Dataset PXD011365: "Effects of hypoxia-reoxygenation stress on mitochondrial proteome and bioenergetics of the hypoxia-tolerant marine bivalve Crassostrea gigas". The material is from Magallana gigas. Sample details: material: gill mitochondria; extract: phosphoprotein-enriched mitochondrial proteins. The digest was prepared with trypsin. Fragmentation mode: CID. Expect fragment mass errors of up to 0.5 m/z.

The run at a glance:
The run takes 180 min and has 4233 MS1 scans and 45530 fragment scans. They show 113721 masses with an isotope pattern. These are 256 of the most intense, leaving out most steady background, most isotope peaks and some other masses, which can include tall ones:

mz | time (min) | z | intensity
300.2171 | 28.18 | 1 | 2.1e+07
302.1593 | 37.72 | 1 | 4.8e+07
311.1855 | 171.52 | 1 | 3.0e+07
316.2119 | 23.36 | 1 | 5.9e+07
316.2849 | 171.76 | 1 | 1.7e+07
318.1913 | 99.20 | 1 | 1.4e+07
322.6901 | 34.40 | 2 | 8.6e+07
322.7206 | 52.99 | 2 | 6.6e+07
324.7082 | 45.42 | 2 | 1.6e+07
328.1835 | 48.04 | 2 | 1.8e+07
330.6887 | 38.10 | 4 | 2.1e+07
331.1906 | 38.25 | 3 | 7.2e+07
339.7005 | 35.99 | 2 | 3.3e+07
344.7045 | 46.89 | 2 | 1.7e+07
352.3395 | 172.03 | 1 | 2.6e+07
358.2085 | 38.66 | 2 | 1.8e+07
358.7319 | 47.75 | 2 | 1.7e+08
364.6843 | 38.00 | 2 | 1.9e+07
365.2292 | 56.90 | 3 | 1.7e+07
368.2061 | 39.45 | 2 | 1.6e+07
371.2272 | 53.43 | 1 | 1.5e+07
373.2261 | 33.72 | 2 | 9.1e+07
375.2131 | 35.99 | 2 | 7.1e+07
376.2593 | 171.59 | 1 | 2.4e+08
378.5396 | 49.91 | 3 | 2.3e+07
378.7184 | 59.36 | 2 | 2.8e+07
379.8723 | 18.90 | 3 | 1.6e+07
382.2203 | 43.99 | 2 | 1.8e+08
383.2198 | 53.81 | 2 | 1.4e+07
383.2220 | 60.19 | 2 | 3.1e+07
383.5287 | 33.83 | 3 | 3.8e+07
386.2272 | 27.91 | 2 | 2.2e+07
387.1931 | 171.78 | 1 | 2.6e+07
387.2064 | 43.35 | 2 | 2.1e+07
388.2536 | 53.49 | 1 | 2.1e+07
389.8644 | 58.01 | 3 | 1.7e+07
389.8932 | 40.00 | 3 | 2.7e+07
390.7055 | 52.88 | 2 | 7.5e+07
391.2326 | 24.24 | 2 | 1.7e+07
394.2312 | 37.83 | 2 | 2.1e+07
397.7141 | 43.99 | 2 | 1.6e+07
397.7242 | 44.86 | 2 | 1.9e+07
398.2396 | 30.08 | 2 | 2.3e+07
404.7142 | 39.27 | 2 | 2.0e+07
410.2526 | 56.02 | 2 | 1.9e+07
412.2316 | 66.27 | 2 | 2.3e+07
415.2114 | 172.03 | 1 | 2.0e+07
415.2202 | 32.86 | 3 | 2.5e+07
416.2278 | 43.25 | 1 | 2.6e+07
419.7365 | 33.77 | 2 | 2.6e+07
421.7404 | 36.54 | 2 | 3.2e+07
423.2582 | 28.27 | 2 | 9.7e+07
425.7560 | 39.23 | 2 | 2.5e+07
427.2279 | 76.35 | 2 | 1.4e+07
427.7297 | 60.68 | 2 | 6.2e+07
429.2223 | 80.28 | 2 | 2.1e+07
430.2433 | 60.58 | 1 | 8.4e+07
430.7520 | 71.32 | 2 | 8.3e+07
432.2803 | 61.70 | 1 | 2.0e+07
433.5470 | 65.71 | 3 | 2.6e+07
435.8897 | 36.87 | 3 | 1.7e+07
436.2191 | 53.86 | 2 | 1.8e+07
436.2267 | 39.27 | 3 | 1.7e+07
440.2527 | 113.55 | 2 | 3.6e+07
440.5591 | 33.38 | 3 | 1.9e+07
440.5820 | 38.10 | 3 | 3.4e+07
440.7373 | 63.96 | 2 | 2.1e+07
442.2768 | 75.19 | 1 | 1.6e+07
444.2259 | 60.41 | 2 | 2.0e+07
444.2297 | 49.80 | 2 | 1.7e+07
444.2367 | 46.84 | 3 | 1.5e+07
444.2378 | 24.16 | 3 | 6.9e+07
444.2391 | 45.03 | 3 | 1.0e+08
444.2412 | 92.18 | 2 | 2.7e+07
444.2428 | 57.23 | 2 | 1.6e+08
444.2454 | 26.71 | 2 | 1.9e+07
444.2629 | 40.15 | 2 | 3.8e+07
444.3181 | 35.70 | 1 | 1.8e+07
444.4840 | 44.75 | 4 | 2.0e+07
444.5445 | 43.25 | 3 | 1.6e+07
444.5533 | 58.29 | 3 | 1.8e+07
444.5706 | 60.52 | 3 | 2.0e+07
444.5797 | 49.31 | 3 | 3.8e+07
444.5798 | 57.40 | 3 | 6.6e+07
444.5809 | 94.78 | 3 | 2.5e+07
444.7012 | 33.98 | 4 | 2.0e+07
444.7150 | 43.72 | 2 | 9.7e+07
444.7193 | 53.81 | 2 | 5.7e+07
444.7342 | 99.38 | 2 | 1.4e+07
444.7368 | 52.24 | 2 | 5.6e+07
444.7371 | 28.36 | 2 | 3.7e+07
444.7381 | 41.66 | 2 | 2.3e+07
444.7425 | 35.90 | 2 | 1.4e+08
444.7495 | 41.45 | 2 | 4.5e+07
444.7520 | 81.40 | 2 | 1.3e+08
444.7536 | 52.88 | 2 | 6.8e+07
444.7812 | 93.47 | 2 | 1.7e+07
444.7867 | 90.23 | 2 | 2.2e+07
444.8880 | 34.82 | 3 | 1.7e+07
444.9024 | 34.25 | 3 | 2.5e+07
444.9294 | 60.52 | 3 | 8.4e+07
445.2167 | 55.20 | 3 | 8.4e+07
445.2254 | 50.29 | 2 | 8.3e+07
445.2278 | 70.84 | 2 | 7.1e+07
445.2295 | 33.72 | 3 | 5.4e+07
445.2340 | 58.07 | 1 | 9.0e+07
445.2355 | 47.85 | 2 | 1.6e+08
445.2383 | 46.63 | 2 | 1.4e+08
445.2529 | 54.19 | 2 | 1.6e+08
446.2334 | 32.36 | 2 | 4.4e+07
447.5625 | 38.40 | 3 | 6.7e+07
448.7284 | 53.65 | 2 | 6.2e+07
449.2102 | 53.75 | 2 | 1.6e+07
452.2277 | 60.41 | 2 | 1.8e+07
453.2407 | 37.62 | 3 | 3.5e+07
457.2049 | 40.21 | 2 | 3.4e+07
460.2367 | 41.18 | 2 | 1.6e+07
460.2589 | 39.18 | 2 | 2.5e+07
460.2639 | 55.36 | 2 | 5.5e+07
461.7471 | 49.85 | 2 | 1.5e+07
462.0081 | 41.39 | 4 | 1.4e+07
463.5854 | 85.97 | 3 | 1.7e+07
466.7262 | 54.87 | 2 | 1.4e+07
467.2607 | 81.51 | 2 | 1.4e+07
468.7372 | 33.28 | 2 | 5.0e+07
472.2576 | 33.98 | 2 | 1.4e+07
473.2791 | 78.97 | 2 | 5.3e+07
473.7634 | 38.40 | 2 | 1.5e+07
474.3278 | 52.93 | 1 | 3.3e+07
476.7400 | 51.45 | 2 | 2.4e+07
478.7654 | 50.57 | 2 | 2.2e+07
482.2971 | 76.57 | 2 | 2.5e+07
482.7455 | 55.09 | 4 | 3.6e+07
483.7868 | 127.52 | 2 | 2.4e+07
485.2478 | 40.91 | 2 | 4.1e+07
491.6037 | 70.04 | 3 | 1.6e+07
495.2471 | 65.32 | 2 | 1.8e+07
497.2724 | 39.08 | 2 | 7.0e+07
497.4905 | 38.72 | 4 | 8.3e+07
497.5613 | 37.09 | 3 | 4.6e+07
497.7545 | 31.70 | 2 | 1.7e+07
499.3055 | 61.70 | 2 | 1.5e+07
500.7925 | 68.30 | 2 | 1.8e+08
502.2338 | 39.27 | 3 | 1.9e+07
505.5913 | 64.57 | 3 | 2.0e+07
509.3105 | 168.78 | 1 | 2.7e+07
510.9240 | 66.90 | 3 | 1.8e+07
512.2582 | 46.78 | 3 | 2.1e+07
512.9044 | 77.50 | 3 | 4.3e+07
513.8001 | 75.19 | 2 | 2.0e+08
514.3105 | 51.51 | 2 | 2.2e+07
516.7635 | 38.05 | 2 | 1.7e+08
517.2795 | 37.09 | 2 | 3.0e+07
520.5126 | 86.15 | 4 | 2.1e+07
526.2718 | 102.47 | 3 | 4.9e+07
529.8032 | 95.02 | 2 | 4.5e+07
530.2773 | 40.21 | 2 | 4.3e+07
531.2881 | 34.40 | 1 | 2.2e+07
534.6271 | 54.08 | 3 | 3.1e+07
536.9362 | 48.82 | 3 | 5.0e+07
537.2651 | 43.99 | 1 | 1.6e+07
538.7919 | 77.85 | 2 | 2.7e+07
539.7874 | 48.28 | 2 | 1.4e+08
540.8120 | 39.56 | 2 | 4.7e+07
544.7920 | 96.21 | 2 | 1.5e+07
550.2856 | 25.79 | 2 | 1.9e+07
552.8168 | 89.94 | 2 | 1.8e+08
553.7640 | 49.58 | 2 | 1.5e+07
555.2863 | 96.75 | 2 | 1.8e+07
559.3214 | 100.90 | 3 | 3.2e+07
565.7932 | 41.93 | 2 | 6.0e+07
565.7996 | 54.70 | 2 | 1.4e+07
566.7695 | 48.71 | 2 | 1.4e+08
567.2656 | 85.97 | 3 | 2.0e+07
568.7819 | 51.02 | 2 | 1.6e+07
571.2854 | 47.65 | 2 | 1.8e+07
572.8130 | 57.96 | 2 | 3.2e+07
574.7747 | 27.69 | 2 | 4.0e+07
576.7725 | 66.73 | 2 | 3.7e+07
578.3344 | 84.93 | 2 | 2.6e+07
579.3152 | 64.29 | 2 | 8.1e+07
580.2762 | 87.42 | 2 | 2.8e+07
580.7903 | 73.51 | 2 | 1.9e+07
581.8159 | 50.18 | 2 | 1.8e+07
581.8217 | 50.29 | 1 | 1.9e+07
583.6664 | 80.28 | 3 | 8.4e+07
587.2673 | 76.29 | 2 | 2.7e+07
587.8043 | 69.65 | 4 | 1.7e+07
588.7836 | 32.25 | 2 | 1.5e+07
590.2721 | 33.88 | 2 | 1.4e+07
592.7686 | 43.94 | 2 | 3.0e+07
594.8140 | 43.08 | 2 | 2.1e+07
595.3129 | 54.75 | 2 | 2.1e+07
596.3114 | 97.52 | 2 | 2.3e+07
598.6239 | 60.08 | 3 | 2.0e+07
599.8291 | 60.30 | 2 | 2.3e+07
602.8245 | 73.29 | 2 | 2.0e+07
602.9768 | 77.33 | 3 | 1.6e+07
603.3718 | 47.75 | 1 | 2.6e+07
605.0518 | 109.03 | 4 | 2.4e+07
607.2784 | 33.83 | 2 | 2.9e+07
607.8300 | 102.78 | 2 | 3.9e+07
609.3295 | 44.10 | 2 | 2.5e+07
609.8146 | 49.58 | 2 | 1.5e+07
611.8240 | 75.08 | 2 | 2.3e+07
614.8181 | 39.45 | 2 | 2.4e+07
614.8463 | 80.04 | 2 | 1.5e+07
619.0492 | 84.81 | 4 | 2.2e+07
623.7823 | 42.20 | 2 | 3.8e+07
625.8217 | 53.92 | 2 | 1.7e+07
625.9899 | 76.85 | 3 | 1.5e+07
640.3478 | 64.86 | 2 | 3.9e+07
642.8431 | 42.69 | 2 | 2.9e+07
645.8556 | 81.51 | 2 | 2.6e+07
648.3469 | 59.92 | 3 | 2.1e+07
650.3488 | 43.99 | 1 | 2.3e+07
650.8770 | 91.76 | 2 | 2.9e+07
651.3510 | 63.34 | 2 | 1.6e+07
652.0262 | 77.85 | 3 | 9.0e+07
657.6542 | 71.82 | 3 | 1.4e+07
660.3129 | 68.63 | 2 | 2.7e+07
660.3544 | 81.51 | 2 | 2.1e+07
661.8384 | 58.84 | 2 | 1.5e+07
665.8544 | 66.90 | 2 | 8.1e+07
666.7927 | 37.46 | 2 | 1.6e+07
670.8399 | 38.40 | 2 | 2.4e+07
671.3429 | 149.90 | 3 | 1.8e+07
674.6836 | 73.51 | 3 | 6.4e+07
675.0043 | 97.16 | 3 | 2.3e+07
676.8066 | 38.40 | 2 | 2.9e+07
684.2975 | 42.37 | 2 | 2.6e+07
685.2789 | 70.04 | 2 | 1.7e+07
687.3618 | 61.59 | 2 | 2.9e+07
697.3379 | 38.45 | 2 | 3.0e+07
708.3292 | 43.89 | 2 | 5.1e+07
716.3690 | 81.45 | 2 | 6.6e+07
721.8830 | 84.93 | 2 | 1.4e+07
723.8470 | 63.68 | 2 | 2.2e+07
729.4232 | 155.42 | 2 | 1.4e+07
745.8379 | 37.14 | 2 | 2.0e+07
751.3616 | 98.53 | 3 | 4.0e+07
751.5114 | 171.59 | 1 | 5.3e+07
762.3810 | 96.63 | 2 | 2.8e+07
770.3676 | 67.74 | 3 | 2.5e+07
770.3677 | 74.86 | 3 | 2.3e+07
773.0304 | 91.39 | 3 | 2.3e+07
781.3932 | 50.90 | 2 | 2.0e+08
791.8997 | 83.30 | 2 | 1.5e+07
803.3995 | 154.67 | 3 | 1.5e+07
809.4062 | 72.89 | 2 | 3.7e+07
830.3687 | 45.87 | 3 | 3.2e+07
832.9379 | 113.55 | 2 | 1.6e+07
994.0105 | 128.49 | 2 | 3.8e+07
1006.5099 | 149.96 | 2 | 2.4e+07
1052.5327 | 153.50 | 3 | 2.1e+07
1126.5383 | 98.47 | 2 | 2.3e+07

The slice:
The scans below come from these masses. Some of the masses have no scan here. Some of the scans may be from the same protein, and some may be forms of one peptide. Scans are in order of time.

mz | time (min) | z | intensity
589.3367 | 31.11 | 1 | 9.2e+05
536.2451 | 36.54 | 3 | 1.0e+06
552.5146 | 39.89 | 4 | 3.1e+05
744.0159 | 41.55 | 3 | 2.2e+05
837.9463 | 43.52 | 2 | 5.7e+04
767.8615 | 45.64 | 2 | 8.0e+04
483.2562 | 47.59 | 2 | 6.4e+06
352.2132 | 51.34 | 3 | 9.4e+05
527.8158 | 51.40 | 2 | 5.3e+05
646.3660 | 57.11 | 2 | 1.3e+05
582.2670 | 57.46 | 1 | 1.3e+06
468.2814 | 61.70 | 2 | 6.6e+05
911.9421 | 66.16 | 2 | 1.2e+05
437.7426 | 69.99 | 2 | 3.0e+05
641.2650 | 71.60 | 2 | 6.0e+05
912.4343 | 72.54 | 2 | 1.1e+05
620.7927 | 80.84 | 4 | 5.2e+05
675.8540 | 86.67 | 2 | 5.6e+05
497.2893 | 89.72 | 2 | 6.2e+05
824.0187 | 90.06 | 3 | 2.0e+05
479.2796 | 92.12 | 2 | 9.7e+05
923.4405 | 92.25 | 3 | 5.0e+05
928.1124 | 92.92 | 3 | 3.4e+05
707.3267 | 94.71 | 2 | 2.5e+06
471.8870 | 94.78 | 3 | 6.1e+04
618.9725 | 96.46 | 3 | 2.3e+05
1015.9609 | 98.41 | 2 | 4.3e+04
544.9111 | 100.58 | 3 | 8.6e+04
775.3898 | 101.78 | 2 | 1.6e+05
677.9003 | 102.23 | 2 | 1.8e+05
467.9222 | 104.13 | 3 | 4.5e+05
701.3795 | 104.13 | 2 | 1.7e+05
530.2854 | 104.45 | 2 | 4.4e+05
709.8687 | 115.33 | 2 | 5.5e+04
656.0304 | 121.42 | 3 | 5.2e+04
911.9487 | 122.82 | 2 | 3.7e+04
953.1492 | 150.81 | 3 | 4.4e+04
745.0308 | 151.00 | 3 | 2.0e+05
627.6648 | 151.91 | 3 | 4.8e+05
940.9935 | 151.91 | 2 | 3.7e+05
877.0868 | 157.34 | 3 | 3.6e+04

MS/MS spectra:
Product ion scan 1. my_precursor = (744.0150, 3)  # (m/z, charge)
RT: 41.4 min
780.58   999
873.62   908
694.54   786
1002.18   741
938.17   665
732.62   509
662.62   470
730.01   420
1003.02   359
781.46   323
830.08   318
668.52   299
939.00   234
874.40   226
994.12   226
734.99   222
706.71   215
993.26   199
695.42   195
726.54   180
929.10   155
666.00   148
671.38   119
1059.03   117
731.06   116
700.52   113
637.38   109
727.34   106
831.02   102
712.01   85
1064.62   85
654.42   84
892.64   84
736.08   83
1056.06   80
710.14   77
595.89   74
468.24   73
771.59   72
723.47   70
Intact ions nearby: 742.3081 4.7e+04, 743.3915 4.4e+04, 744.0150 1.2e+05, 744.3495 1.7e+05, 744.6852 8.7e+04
Peaks accounted for:
468.24 b4-NH3
637.38 y11^2
666.00 y12^2
668.52 y19^3
671.38 b6
694.54 y13^2
706.71 y20^3
730.01 y14^2
771.59 y15-H2O^2
780.58 y15^2
830.08 y16^2
873.62 y17^2
929.10 y18-H2O^2
938.17 y18^2
1002.18 y19^2
1059.03 y20^2
Likeliest peptide: LNQESVTAGGTSNIEHDNSTR
P(correct): 0.99

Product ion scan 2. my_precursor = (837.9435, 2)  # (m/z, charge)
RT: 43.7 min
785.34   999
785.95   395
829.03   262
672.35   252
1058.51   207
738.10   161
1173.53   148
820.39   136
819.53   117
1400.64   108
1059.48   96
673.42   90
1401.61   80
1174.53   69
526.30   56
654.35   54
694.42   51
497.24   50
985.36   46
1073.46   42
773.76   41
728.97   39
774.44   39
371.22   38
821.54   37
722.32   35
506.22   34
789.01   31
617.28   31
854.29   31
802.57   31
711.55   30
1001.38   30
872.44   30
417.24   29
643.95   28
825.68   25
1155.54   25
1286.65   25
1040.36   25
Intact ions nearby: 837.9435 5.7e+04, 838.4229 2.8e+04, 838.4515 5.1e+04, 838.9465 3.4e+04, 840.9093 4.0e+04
Peaks accounted for:
371.22 b4-H2O
617.28 b6
643.95 y12^2
654.35 y6-H2O
672.35 y6
673.42 y6 13C
694.42 y13^2
728.97 y14-H2O^2
738.10 y14^2
785.34 y7
829.03 p-H2O^2
872.44 b9-H2O
985.36 b10-H2O
1001.38 y9
1058.51 y10
1059.48 y10 13C
1155.54 y11-H2O
1173.53 y11
1174.53 y11 13C
1286.65 y12
1400.64 b14
1401.61 b14 13C
Likeliest peptide: SISTIDGSELPGKDKK
P(correct): 0.90

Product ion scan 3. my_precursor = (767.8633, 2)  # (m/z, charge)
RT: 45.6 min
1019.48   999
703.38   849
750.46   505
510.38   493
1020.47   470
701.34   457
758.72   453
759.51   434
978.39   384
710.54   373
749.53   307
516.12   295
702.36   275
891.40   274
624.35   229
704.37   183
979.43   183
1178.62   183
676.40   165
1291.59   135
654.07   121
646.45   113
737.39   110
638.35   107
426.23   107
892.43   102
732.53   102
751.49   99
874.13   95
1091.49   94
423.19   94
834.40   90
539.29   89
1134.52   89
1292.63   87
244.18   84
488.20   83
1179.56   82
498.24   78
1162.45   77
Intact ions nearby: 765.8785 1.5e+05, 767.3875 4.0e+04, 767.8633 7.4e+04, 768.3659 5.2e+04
Peaks accounted for:
244.18 y2
488.20 a5
498.24 b5-H2O
510.38 y4 or y9^2
516.12 b5
624.35 y11^2
638.35 y5
646.45 b12^2
701.34 y13-H2O^2
710.54 y13^2
737.39 y6
758.72 p-H2O^2
1019.48 y9
1020.47 y9 13C
1134.52 y10
1162.45 b11
1291.59 b12
1292.63 b12 13C
Likeliest peptide: N[Deamidated]GDLDPNAVQHEPK
P(correct): 0.95

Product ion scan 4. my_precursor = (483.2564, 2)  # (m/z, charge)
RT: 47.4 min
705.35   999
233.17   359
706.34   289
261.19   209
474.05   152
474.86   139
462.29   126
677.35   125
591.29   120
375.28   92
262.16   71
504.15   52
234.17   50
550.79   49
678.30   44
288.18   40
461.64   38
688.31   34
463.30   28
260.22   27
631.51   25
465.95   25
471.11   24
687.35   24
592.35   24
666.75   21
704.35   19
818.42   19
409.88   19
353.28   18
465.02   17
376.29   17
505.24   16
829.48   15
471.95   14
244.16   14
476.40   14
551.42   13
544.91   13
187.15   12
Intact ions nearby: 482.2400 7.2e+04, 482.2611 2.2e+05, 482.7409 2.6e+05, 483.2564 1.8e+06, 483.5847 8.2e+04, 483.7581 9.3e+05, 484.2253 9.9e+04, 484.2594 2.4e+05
Peaks accounted for:
233.17 a2
261.19 b2
262.16 y2
375.28 y3 or b3
462.29 y4
463.30 y4 13C
474.05 p-H2O^2
504.15 b4
505.24 b4 13C
591.29 y5 or b5
688.31 y6-NH3
704.35 b6
705.35 y6
706.34 y6 13C
Likeliest peptide: FINESLSR
P(correct): 0.99

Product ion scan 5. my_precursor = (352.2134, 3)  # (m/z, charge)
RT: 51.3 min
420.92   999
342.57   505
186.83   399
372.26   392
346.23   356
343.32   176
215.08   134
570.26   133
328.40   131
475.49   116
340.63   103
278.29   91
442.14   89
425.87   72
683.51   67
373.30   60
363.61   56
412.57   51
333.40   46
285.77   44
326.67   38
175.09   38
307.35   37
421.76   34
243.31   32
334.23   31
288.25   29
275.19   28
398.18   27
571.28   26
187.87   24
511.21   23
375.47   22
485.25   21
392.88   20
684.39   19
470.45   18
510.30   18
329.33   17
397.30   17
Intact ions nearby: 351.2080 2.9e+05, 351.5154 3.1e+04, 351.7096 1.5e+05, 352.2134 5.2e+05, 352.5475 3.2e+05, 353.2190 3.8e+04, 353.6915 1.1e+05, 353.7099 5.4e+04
Peaks accounted for:
186.83 y4^2
215.08 b2
243.31 y5^2
275.19 y3
285.77 b5^2
307.35 y6^2
342.57 b6^2
346.23 p-H2O^3
372.26 y4
373.30 y4 13C
420.92 y8^2
442.14 b4
485.25 y5
570.26 b5
571.28 b5 13C
683.51 b6
684.39 b6 13C
Likeliest peptide: DVNIKIPAGK
P(correct): 0.99

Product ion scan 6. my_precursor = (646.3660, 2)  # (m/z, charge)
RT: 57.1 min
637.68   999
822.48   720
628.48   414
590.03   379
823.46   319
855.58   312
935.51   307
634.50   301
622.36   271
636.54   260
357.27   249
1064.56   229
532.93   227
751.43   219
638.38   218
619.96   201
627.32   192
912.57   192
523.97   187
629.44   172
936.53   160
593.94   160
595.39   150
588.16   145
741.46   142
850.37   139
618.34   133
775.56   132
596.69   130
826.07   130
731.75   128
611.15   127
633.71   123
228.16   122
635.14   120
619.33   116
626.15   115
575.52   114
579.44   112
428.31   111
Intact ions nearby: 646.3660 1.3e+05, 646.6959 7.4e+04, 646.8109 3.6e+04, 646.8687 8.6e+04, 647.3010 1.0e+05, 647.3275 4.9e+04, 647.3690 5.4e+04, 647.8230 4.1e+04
Peaks accounted for:
228.16 b2
357.27 b3
523.97 y9-H2O^2
532.93 y9^2
590.03 y10^2
622.36 y5
637.68 p-H2O^2
751.43 y6
822.48 y7
823.46 y7 13C
935.51 y8
936.53 y8 13C
1064.56 y9
Likeliest peptide: LNEIAEYAIKK
P(correct): 0.99

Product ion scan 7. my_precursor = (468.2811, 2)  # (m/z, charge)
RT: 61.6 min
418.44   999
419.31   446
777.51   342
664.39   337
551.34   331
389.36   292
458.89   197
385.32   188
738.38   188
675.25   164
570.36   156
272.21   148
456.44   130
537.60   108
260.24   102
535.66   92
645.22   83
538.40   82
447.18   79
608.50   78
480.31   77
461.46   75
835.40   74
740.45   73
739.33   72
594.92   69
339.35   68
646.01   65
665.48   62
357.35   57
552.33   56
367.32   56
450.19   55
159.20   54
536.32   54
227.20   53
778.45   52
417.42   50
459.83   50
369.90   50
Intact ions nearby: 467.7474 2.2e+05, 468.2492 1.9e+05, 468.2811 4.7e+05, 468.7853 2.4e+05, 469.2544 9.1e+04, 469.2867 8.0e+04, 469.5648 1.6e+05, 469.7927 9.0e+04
Peaks accounted for:
159.20 b2
272.21 b3
357.35 a4
367.32 b4-H2O
385.32 b4
389.36 y7^2
456.44 b5
480.31 y4
551.34 y5
552.33 y5 13C
608.50 b7-H2O
664.39 y6
665.48 y6 13C
777.51 y7
778.45 y7 13C
Likeliest peptide: SALIAAVYK
P(correct): 0.99

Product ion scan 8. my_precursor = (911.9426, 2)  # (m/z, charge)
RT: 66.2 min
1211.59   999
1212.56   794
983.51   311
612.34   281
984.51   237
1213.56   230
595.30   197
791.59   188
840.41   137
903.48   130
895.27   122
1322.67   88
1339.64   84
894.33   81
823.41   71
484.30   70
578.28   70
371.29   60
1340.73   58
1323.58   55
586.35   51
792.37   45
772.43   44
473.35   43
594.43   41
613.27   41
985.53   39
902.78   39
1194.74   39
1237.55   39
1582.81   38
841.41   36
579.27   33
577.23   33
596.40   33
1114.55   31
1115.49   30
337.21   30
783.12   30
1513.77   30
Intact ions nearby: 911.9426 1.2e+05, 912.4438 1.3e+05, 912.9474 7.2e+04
Peaks accounted for:
473.35 y3
484.30 b4
586.35 y4
594.43 b5-H2O
595.30 b5-NH3
596.40 b5-NH3 13C
612.34 b5
613.27 b5 13C
772.43 y6
791.59 y13^2
823.41 b7-NH3
840.41 b7
841.41 b7 13C
983.51 y8
984.51 y8 13C
1114.55 y9
1211.59 y10
1212.56 y10 13C
1237.55 b11
1322.67 y11-NH3 or a12
1339.64 y11
1340.73 y11 13C
1513.77 b13
Likeliest peptide: LQNQQPMPNGELYYK
P(correct): 0.99

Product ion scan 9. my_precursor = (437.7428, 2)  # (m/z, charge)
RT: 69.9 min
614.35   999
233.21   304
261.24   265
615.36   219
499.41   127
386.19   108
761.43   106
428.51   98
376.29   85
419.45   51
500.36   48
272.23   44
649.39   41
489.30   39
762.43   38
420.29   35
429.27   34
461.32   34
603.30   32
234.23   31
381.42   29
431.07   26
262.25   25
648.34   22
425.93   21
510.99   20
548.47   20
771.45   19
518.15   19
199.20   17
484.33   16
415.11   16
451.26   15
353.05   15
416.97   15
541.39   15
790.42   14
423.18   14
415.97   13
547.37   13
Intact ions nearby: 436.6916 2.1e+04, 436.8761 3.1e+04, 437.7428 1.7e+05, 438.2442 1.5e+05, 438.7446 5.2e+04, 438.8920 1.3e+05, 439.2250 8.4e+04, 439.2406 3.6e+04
Peaks accounted for:
233.21 a2
261.24 b2
272.23 y2
376.29 b3
381.42 y6^2
386.19 y3
428.51 p-H2O^2
461.32 a4
489.30 b4
499.41 y4
500.36 y4 13C
603.30 b5
614.35 y5
615.36 y5 13C
761.43 y6
762.43 y6 13C
Likeliest peptide: LFDLNPR
P(correct): 0.85
Other candidates: IFDINPR - 0.15
The I/L forms fit the peaks equally well.

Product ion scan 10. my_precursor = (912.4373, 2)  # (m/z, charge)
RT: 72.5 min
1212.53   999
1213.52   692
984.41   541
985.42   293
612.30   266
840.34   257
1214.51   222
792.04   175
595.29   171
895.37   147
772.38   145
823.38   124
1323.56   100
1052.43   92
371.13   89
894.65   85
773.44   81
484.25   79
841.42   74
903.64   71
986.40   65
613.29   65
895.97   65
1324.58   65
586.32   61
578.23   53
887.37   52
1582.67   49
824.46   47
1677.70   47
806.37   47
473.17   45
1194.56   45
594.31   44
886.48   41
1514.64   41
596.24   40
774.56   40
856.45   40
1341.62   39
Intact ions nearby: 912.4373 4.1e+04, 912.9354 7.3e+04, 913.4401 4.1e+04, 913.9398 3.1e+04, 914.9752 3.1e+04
Relative to scan 8, this peptide measures about 0.99 Da heavier. The peaks in common include scan 8's b4, b5, b7, y3, y4, y6 and y13^2.
Peaks accounted for:
473.17 y3
484.25 b4
586.32 y4
594.31 b5-H2O
595.29 b5-NH3
596.24 b5-NH3 13C
612.30 b5
613.29 b5 13C
772.38 y6
773.44 y6 13C
792.04 y13^2
823.38 b7-NH3
824.46 b7-NH3 13C
840.34 b7
841.42 b7 13C
887.37 y7
903.64 p-H2O^2
984.41 y8
985.42 y8 13C
1052.43 b9
1194.56 y10-H2O
1212.53 y10
1213.52 y10 13C
1323.56 y11-NH3
1324.58 y11-NH3 13C
1514.64 b13
1582.67 y13
1677.70 b14
Likeliest peptide: LQNQQPMPN[Deamidated]GELYYK
P(correct): 0.98

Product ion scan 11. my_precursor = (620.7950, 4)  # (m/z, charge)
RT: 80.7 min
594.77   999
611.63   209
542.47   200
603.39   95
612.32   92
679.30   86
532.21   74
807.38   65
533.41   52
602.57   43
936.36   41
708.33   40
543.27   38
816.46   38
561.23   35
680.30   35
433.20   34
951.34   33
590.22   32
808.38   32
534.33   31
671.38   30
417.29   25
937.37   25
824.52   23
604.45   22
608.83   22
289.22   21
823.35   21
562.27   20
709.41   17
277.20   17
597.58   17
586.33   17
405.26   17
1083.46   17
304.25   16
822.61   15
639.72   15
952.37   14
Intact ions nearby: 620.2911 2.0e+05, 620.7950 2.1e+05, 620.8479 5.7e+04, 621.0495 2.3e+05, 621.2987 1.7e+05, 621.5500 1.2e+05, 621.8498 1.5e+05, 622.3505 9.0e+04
Peaks accounted for: -
Likeliest peptide: none found

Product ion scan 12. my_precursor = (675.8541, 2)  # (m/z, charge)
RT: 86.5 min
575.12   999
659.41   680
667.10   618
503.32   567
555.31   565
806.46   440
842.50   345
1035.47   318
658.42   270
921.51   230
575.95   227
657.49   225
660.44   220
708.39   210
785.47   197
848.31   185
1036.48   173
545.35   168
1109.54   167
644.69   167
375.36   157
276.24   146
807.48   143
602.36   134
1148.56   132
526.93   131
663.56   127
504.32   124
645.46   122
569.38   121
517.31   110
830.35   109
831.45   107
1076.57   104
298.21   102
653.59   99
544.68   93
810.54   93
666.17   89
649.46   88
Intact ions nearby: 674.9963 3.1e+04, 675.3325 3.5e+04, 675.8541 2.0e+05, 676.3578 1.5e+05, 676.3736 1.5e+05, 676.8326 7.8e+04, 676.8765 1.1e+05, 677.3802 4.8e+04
Peaks accounted for:
276.24 y2
298.21 b3-H2O
375.36 y3
503.32 y4
504.32 y4 13C
517.31 a5
545.35 b5
575.12 y10^2
602.36 y5
659.41 y6
660.44 y6 13C
667.10 p-H2O^2
806.46 y7
807.48 y7 13C
830.35 b8-H2O
848.31 b8
921.51 y8
1035.47 y9
1036.48 y9 13C
1148.56 y10
Likeliest peptide: TTLNDFGVQVTR
P(correct): 0.99

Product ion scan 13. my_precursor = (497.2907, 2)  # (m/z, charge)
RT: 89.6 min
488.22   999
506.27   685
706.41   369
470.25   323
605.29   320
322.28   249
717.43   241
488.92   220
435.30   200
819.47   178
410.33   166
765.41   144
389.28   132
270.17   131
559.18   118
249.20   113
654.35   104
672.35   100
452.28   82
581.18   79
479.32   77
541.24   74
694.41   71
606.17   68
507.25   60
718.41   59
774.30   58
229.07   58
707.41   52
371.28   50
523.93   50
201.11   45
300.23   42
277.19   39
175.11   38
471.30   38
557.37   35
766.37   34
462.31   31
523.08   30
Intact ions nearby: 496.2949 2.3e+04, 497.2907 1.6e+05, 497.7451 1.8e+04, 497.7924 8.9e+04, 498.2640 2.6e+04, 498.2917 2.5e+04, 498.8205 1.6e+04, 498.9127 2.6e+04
Peaks accounted for:
270.17 b3-H2O
322.28 y2
371.28 b4-H2O
389.28 b4
410.33 y7^2
435.30 y3
470.25 b5-H2O
471.30 b5-H2O 13C
506.27 y4
507.25 y4 13C
541.24 b6-H2O
559.18 b6
605.29 y5
606.17 y5 13C
654.35 b7-H2O
672.35 b7
706.41 y6
707.41 y6 13C
819.47 y7 or b8
Likeliest peptide: SSLTVALFR
P(correct): 0.99

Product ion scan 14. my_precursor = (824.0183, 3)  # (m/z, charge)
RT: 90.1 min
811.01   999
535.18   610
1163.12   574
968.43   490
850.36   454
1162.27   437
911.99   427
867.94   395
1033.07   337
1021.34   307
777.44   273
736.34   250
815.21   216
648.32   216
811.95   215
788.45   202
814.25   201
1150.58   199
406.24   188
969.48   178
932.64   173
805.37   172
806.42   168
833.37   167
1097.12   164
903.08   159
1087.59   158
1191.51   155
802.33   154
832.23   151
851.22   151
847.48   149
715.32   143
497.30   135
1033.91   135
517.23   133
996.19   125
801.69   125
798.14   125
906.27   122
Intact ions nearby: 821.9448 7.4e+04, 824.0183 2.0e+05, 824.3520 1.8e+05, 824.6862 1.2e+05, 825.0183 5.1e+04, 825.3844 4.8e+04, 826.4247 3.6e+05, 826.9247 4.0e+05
Peaks accounted for:
406.24 y3
517.23 y4-H2O
535.18 y4
648.32 y5
736.34 b6
777.44 y6
811.01 y13^2
833.37 b7-NH3
847.48 b14^2
850.36 b7
851.22 b7 13C
867.94 y14^2
903.08 b15-H2O^2
906.27 y7
911.99 b15^2
932.64 y15^2
968.43 b16^2
1021.34 y8
1033.07 b17^2
1097.12 b18^2
1150.58 y9
1162.27 b19^2
1191.51 b10
Likeliest peptide: TYLTQENPDEEEDEEIEQMK
P(correct): 0.99

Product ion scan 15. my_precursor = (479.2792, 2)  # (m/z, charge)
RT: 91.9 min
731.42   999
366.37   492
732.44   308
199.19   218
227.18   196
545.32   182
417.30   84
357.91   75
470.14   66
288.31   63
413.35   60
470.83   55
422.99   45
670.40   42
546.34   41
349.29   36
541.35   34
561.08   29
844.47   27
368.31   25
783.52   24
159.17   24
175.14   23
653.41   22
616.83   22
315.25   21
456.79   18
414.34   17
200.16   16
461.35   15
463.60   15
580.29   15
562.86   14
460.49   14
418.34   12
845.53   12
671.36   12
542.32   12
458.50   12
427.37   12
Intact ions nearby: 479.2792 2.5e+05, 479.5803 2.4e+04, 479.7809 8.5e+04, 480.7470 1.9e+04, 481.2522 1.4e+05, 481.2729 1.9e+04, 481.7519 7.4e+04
Peaks accounted for:
159.17 imm(W)
175.14 y1
199.19 a2
227.18 b2
288.31 y2
366.37 y5^2
413.35 b3
414.34 b3 13C
417.30 y3
418.34 y3 13C
422.99 y6^2
541.35 b4
542.32 b4 13C
545.32 y4
546.34 y4 13C
653.41 b5-NH3
670.40 b5
671.36 b5 13C
731.42 y5
732.44 y5 13C
783.52 b6
844.47 y6
845.53 y6 13C
Likeliest peptide: LLWQELR
P(correct): 0.99

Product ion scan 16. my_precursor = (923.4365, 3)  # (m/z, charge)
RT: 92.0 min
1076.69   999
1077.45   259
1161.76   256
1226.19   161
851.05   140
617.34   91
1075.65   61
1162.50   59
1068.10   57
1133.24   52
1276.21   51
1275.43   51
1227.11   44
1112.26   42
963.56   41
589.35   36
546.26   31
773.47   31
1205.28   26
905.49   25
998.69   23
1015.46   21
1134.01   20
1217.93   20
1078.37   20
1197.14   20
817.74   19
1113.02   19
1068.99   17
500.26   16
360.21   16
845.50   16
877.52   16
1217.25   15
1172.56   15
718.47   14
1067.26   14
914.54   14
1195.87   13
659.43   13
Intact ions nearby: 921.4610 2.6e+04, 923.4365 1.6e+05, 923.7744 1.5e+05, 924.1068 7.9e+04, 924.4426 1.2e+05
Peaks accounted for:
546.26 y5
589.35 a6
617.34 b6
773.47 y7
851.05 y24^3
963.56 y18^2
1015.46 y10
1076.69 y20^2
1112.26 b21^2
1133.24 y21^2
1161.76 y22^2
1205.28 b23^2
1226.19 y23^2
1275.43 y24^2
Likeliest peptide: AFVEGLPEGLQHEC[Carbamidomethyl]GEGGQNLSVGQR
P(correct): 0.45
Other candidates: AFVEGLPEGIQHEC[Carbamidomethyl]GEGGQNLSVGQR - 0.45
The I/L forms fit the peaks equally well.

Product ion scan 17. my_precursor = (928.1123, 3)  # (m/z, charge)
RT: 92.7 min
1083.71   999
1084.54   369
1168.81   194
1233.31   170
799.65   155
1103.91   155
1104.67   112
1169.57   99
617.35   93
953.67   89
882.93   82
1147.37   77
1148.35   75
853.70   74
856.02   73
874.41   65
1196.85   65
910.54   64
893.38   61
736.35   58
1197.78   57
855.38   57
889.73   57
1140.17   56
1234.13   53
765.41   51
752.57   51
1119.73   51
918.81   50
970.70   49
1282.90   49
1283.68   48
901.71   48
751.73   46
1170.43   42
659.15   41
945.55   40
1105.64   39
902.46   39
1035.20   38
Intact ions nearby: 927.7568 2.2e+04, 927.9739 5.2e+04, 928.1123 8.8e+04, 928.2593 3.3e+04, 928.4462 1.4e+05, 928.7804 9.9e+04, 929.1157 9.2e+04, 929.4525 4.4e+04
Peaks accounted for:
617.35 b6
970.70 y18^2
1035.20 y19^2
1083.71 y20^2
1140.17 y21^2
1168.81 y22^2
1233.31 y23^2
1282.90 y24^2
Likeliest peptide: AFVEGLPEGLQHEC[Carbamidomethyl]GE[Methyl]GGQNLSVGQR
P(correct): 0.10
Other candidates: AFVEGLPEGLQHE[Methyl]C[Carbamidomethyl]GEGGQNLSVGQR - 0.10; AFVEGLPEGIQHE[Methyl]C[Carbamidomethyl]GEGGQNLSVGQR - 0.10; anything else - 0.70

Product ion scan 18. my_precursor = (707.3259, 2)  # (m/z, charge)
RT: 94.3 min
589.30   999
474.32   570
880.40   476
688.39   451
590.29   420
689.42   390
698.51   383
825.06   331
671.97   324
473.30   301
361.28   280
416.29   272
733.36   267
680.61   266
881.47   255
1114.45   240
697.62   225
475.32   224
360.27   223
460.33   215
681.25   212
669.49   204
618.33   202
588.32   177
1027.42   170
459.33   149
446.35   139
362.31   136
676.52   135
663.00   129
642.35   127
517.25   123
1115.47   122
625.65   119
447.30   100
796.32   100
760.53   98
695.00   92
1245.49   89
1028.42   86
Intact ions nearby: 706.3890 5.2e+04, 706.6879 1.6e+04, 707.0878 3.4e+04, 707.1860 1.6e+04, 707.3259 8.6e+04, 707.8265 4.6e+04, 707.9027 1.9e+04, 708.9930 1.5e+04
Peaks accounted for:
416.29 y4
517.25 y5
618.33 y6
671.97 y12^2
681.25 b6
698.51 p-H2O^2
733.36 y7
796.32 b7
880.40 y8
881.47 y8 13C
1027.42 y9
1028.42 y9 13C
1114.45 y10
1115.47 y10 13C
1245.49 y11
Likeliest peptide: APMSFFDTTPSGR
P(correct): 0.99

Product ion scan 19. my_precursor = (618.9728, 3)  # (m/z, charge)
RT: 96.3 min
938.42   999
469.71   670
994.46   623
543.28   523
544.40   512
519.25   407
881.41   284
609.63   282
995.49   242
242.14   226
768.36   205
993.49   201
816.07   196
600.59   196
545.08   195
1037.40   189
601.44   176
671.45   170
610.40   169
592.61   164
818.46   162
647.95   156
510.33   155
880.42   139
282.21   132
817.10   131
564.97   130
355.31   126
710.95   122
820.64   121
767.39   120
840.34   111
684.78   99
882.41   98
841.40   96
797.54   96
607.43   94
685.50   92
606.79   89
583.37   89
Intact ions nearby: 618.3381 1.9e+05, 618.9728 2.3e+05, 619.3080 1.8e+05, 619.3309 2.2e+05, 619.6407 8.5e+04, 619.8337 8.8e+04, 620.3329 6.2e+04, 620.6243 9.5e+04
Peaks accounted for:
510.33 b9-H2O^2
519.25 b9^2
543.28 y5
592.61 b10^2
647.95 b11-H2O^2
671.45 y6
797.54 b14^2
818.46 y7
1037.40 b9
Likeliest peptide: VMVDAEQTYFQPAISR
P(correct): 0.60
Other candidates: anything else - 0.40

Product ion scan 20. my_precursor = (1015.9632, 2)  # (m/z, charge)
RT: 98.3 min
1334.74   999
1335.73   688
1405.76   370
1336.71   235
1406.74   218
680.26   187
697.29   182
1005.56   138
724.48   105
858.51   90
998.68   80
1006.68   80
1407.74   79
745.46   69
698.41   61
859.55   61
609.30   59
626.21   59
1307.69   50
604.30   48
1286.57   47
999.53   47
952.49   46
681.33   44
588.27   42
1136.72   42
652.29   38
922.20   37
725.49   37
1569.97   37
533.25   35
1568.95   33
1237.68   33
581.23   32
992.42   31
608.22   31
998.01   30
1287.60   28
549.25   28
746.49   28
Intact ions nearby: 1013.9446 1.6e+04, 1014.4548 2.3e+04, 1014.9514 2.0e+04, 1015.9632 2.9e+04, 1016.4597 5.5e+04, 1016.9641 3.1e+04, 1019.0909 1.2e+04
Peaks accounted for:
608.22 b5-H2O
609.30 b5-NH3
626.21 b5
680.26 b6-NH3
681.33 b6-NH3 13C
697.29 b6
698.41 b6 13C
745.46 y7
746.49 y7 13C
858.51 y8
859.55 y8 13C
922.20 y16^2
1005.56 y9
1006.68 y9 13C
1136.72 y10
1237.68 y11
1286.57 b11
1287.60 b11 13C
1334.74 y12
1335.73 y12 13C
1405.76 y13
1406.74 y13 13C
1568.95 y14
1569.97 y14 13C
Likeliest peptide: MGC[Carbamidomethyl]NYAPTMFIQQEAAAK
P(correct): 0.99

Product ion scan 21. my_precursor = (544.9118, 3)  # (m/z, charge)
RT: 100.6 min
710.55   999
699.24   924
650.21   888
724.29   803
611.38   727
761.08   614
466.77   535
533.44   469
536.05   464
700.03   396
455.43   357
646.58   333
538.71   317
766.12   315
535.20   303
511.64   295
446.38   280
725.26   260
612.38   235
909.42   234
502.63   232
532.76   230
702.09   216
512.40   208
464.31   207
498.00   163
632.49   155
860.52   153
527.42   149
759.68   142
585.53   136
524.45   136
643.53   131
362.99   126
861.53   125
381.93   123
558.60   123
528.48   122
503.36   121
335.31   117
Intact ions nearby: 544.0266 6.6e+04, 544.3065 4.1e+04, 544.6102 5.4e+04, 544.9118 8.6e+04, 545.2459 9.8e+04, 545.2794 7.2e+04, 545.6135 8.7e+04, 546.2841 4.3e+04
Peaks accounted for:
335.31 y3
362.99 y6^2
381.93 b6-H2O^2
446.38 b7-H2O^2 or y4-H2O
455.43 b7^2
464.31 y4
511.64 b8^2
585.53 b9^2
611.38 y5
612.38 y5 13C
650.21 b10^2
724.29 y6
725.26 y6 13C
909.42 b7
Likeliest peptide: C[Carbamidomethyl]FHYATELFEGMK
P(correct): 0.90

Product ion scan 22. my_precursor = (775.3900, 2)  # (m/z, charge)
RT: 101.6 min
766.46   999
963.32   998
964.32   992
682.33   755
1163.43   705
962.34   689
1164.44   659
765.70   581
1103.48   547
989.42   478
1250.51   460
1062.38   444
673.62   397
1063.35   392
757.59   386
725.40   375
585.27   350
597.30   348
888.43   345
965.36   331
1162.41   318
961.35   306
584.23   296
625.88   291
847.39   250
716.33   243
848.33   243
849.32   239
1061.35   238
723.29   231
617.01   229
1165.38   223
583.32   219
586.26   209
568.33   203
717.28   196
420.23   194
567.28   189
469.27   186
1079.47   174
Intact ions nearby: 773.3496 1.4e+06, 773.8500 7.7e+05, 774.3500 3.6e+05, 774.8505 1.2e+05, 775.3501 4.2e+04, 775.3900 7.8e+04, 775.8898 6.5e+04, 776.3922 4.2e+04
Peaks accounted for:
597.30 y4
617.01 y9-H2O^2
625.88 y9^2
682.33 y10^2
725.40 y5
766.46 p-H2O^2
888.43 y6
989.42 y7
1103.48 y8
1250.51 y9
Likeliest peptide: SVIFNTYQC[Propionamide]YLK
P(correct): 0.70
Other candidates: anything else - 0.30

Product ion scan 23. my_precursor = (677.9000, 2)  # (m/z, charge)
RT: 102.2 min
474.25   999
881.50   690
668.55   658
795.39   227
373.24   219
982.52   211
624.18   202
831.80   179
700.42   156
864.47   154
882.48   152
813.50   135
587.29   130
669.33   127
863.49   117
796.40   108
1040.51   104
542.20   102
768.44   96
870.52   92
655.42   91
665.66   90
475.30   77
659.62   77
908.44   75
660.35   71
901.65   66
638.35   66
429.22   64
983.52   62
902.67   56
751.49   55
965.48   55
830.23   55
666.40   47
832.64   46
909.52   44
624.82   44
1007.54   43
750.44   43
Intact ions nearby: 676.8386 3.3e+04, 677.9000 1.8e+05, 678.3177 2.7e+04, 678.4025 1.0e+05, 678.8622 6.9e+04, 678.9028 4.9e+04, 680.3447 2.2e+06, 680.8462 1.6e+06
Peaks accounted for:
373.24 y3
429.22 b5
474.25 y4
475.30 y4 13C
542.20 b6
587.29 y5
638.35 b7-NH3
655.42 b7
668.55 p-H2O^2
700.42 y6
750.44 b8-H2O
751.49 b8-NH3
768.44 b8
795.39 y7-H2O
796.40 y7-H2O 13C
813.50 y7
863.49 b9-H2O
864.47 b9-NH3
881.50 b9
882.48 b9 13C
965.48 b10-NH3
982.52 b10
983.52 b10 13C
1040.51 y9
Likeliest peptide: GSAVNLLLITPEK
P(correct): 0.99

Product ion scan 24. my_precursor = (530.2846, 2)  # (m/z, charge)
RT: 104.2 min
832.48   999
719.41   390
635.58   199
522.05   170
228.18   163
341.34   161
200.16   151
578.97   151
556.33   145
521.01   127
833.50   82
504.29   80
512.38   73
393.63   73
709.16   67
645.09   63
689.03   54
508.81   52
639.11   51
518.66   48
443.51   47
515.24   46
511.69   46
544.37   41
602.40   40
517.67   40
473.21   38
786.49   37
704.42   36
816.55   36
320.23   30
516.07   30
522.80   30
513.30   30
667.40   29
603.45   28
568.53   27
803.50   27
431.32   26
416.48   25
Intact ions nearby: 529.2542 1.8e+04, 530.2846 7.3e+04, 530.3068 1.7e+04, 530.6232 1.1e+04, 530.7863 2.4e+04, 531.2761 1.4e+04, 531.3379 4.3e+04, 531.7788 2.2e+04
Peaks accounted for:
200.16 a2
228.18 b2
341.34 b3
504.29 b4
556.33 y4
667.40 b5
719.41 y5
786.49 a6
832.48 y6
833.50 y6 13C
Likeliest peptide: NILYYFAR
P(correct): 0.99

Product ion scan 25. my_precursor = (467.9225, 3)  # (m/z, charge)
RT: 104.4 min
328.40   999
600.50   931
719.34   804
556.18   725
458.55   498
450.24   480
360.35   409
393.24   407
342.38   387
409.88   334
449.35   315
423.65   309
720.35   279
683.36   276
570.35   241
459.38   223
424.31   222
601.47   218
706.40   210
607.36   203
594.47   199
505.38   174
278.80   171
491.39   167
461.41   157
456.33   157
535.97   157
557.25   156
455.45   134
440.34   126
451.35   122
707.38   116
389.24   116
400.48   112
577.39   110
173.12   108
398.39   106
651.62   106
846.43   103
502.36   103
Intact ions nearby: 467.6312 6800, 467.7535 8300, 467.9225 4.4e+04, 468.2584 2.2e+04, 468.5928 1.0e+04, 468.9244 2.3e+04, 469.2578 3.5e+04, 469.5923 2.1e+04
Against scan 24, the neutral mass is about 342.19 Da heavier. The peaks in common include scan 24's y4 and y5. Moved by the same mass: scan 24's b2 to 570.35 (b5 here), b3 to 683.36 (b6 here), b4 to 846.43 (b7 here).
Peaks accounted for:
278.80 y4^2
342.38 b6^2
360.35 y5^2
393.24 y3
423.65 b7^2
505.38 b8^2
556.18 y4
557.25 y4 13C
570.35 b5
594.47 y9^2
683.36 b6
719.34 y5
720.35 y5 13C
846.43 b7
Likeliest peptide: VDKNILYYFAR
P(correct): 0.99

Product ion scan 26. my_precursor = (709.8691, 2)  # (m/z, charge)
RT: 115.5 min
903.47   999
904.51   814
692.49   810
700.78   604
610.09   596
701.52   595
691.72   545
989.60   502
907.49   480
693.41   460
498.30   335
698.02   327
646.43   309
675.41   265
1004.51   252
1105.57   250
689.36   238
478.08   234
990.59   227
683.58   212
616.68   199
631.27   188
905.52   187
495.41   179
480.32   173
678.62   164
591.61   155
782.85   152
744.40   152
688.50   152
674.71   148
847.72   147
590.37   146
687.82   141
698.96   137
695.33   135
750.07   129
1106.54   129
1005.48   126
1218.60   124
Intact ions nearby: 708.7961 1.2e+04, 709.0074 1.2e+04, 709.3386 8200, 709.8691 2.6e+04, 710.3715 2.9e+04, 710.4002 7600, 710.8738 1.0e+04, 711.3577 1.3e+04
Peaks accounted for: -
Likeliest peptide: not identified

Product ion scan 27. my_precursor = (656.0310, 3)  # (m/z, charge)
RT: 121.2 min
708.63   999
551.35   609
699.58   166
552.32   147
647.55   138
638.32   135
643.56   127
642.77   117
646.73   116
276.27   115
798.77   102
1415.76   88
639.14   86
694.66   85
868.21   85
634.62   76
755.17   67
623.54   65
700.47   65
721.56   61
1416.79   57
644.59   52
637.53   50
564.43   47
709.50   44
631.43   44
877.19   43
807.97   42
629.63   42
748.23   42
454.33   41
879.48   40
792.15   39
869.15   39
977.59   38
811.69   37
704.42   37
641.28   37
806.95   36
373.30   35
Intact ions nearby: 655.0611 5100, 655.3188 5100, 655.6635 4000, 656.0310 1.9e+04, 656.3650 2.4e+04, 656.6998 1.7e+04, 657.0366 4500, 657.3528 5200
Peaks accounted for: -
Likeliest peptide: no peptide assigned

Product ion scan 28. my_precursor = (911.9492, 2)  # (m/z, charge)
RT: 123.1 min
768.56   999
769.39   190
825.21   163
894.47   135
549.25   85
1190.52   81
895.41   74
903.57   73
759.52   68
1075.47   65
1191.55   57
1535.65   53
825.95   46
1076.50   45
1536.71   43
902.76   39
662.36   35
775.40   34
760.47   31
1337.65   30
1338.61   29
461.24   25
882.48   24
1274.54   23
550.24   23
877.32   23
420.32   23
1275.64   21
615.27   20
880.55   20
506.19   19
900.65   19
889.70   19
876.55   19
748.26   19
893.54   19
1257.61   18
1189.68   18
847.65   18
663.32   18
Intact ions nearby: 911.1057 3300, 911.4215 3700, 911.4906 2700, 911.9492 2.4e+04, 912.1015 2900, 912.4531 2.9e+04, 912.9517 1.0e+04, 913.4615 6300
Peaks accounted for:
420.32 y3
549.25 y4
550.24 y4 13C
615.27 b6-H2O
662.36 y5
663.32 y5 13C
748.26 b7
759.52 y13-H2O^2
768.56 y13^2
775.40 y6
825.21 y14^2
1075.47 y9
1076.50 y9 13C
1190.52 y10
1191.55 y10 13C
1257.61 b12-NH3
1274.54 b12
1275.64 b12 13C
1337.65 y11
1338.61 y11 13C
Likeliest peptide: SSLPTFDGNELIEC[Carbamidomethyl]IK
P(correct): 0.99

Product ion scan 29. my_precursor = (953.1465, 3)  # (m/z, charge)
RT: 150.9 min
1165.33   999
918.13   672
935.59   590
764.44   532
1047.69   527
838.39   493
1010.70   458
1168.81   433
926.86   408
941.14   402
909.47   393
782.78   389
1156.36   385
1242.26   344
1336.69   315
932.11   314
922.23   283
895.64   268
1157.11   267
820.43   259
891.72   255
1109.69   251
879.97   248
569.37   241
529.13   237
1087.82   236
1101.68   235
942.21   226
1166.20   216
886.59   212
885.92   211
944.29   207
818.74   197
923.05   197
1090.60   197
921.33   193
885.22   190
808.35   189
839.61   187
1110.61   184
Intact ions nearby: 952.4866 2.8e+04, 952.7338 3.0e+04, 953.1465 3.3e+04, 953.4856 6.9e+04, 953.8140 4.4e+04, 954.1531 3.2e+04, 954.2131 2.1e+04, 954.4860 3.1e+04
Peaks accounted for:
529.13 b5
764.44 y6
820.43 b8-H2O
838.39 b8
909.47 b9
918.13 b17-H2O^2
926.86 b17^2
1010.70 y17^2
1047.69 b19^2
1109.69 b11
1110.61 b11 13C
1165.33 y20^2
1168.81 b21^2
1242.26 b22^2
1336.69 b13
Likeliest peptide: TGELQPLVASLQVEEEEQLNQM[Oxidation]LSR
P(correct): 0.90

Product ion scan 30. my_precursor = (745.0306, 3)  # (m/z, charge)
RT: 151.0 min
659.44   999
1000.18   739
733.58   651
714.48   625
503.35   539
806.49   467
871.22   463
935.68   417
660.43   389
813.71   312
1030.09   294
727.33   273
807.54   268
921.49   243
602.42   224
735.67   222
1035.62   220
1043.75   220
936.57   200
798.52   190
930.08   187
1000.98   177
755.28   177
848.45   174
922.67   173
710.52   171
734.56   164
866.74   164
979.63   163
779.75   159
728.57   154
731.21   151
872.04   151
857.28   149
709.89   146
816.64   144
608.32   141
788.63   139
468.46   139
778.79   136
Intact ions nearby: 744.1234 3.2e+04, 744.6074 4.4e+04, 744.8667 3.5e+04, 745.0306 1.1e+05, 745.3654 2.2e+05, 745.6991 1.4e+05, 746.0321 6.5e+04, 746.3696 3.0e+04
Against scan 12, the neutral mass is about 882.38 Da heavier. Recurring here: that scan's y4, y5, y6, y7, y8 and y9.
Peaks accounted for:
503.35 y4
602.42 y5
608.32 b5
659.44 y6
660.43 y6 13C
714.48 b12^2
727.33 a6
755.28 b6
806.49 y7
807.54 y7 13C
813.71 y14^2
816.64 b14^2
871.22 y15^2
921.49 y8
922.67 y8 13C
930.08 b16^2
935.68 y16^2
979.63 b17^2
1000.18 y17^2
1030.09 b18^2
1035.62 y9
1043.75 y18^2
Likeliest peptide: FSEEDFKTTLNDFGVQVTR
P(correct): 0.99

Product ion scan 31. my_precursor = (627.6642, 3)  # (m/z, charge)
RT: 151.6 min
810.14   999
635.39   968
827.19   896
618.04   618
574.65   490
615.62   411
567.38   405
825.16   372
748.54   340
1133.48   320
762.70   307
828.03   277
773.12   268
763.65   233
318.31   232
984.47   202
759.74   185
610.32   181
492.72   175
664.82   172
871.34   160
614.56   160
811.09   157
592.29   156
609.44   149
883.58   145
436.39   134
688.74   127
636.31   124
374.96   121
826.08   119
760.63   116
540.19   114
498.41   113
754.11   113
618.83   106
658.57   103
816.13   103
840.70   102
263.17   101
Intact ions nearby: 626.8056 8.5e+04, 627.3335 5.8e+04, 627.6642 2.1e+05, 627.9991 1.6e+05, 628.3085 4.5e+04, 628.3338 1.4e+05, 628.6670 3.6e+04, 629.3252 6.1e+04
Peaks accounted for:
263.17 b2
318.31 y5^2
567.38 b10^2
635.39 y5
636.31 y5 13C
748.54 y6
754.11 b13^2
810.14 y14^2
1133.48 b10
Likeliest peptide: YVPYGPVEEVLPYLSR
P(correct): 0.90

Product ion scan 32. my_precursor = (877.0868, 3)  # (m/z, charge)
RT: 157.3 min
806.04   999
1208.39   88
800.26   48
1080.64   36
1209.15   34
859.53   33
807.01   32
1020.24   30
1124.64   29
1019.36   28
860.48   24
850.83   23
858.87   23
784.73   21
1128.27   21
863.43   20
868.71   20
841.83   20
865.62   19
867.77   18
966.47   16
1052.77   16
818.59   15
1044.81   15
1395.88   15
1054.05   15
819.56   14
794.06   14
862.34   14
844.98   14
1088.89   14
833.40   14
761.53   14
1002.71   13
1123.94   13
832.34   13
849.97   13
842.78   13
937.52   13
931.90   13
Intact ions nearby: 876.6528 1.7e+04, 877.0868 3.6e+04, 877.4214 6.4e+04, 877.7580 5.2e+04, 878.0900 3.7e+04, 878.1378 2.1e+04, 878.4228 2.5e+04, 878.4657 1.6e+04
Peaks accounted for: -
Likeliest peptide: unassigned

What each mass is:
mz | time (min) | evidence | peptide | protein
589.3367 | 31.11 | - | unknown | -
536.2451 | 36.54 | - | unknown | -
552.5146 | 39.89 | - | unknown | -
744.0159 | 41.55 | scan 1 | LNQESVTAGGTSNIEHDNSTR | Proline dehydrogenase (A0A8W8JPY7)
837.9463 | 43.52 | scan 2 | SISTIDGSELPGKDKK | ABC-type glutathione-S-conjugate transporter (A0A8W8KS48)
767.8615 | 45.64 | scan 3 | N[Deamidated]GDLDPNAVQHEPK | ABC-type glutathione-S-conjugate transporter (A0A8W8KS48)
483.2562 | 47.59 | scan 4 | FINESLSR | ABC-type glutathione-S-conjugate transporter (A0A8W8KS48)
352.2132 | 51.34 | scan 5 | DVNIKIPAGK | ABC-type glutathione-S-conjugate transporter (A0A8W8KS48)
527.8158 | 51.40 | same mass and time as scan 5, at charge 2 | DVNIKIPAGK | ABC-type glutathione-S-conjugate transporter (A0A8W8KS48)
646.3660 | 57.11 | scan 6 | LNEIAEYAIKK | Proline dehydrogenase (A0A8W8JPY7)
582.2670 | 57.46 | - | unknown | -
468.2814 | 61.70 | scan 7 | SALIAAVYK | ABC-type glutathione-S-conjugate transporter (A0A8W8KS48)
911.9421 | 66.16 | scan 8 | LQNQQPMPNGELYYK | Mitochondrial glutamate carrier 2 (A0A8W8J0Q8)
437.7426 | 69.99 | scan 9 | LFDLNPR | ABC-type glutathione-S-conjugate transporter (A0A8W8KS48)
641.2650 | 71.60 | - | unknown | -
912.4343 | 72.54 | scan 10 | LQNQQPMPN[Deamidated]GELYYK | Mitochondrial glutamate carrier 2 (A0A8W8J0Q8)
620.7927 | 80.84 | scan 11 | unknown | -
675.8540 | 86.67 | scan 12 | TTLNDFGVQVTR | Proline dehydrogenase (A0A8W8JPY7)
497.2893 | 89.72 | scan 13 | SSLTVALFR | ABC-type glutathione-S-conjugate transporter (A0A8W8KS48)
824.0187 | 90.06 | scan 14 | TYLTQENPDEEEDEEIEQMK | ABC-type glutathione-S-conjugate transporter (A0A8W8KS48)
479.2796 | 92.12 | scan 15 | LLWQELR | Proline dehydrogenase (A0A8W8JPY7)
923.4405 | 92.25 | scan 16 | AFVEGLPEGLQHEC[Carbamidomethyl]GEGGQNLSVGQR (I or L uncertain) | ABC-type glutathione-S-conjugate transporter (A0A8W8KS48)
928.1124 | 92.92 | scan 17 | AFVEGLPEGLQHEC[Carbamidomethyl]GE[Methyl]GGQNLSVGQR (only a guess) | ABC-type glutathione-S-conjugate transporter (A0A8W8KS48), if the peptide is right
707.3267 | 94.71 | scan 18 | APMSFFDTTPSGR | ABC-type glutathione-S-conjugate transporter (A0A8W8KS48)
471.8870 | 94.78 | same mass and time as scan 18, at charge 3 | APMSFFDTTPSGR | ABC-type glutathione-S-conjugate transporter (A0A8W8KS48)
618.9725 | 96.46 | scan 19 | VMVDAEQTYFQPAISR (uncertain) | Proline dehydrogenase (A0A8W8JPY7), if the peptide is right
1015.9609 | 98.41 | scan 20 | MGC[Carbamidomethyl]NYAPTMFIQQEAAAK | Branched-chain-amino-acid aminotransferase (A0A8W8N8Y6)
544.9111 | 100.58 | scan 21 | C[Carbamidomethyl]FHYATELFEGMK | Branched-chain-amino-acid aminotransferase (A0A8W8N8Y6)
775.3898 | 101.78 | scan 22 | SVIFNTYQC[Propionamide]YLK (uncertain) | Proline dehydrogenase (A0A8W8JPY7), if the peptide is right
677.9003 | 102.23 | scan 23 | GSAVNLLLITPEK | Mitochondrial glutamate carrier 2 (A0A8W8J0Q8)
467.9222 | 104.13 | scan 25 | VDKNILYYFAR | ABC-type glutathione-S-conjugate transporter (A0A8W8KS48)
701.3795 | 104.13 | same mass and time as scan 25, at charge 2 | VDKNILYYFAR | ABC-type glutathione-S-conjugate transporter (A0A8W8KS48)
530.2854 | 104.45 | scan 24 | NILYYFAR | ABC-type glutathione-S-conjugate transporter (A0A8W8KS48)
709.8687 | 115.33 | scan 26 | unknown | -
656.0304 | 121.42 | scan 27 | unknown | -
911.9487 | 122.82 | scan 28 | SSLPTFDGNELIEC[Carbamidomethyl]IK | Branched-chain-amino-acid aminotransferase (A0A8W8N8Y6)
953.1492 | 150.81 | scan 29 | TGELQPLVASLQVEEEEQLNQM[Oxidation]LSR | Proline dehydrogenase (A0A8W8JPY7)
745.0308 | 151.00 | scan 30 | FSEEDFKTTLNDFGVQVTR | Proline dehydrogenase (A0A8W8JPY7)
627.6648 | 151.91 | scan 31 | YVPYGPVEEVLPYLSR | Proline dehydrogenase (A0A8W8JPY7)
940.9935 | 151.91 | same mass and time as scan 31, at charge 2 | YVPYGPVEEVLPYLSR | Proline dehydrogenase (A0A8W8JPY7)
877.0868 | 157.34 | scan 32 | unknown | -

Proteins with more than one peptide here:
- Scans 1, 6, 12, 15, 29, 30 and 31: 7 peptides of Proline dehydrogenase (A0A8W8JPY7, Magallana gigas). These scans cover residues 43-63, 294-312, 356-391, 568-583 and 601-607 of its 624 residues. Scans 19 and 22 may belong here too.
- Scans 2, 3, 4, 5, 7, 9, 13, 14, 16, 18, 24 and 25: 12 peptides of ABC-type glutathione-S-conjugate transporter (A0A8W8KS48, Magallana gigas). These scans cover residues 240-246, 417-425, 642-655, 679-688, 884-903, 942-957, 1094-1106, 1209-1227, 1368-1376 and 1444-1469 of its 1566 residues. Scan 17 may belong here too.
- Scans 8, 10 and 23: 2 peptides of Mitochondrial glutamate carrier 2 (A0A8W8J0Q8, Magallana gigas). These scans cover residues 79-93 and 114-126 of its 352 residues.
- Scans 20, 21 and 28: 3 peptides of Branched-chain-amino-acid aminotransferase (A0A8W8N8Y6, Magallana gigas). These scans cover residues 95-107, 135-150 and 230-247 of its 393 residues.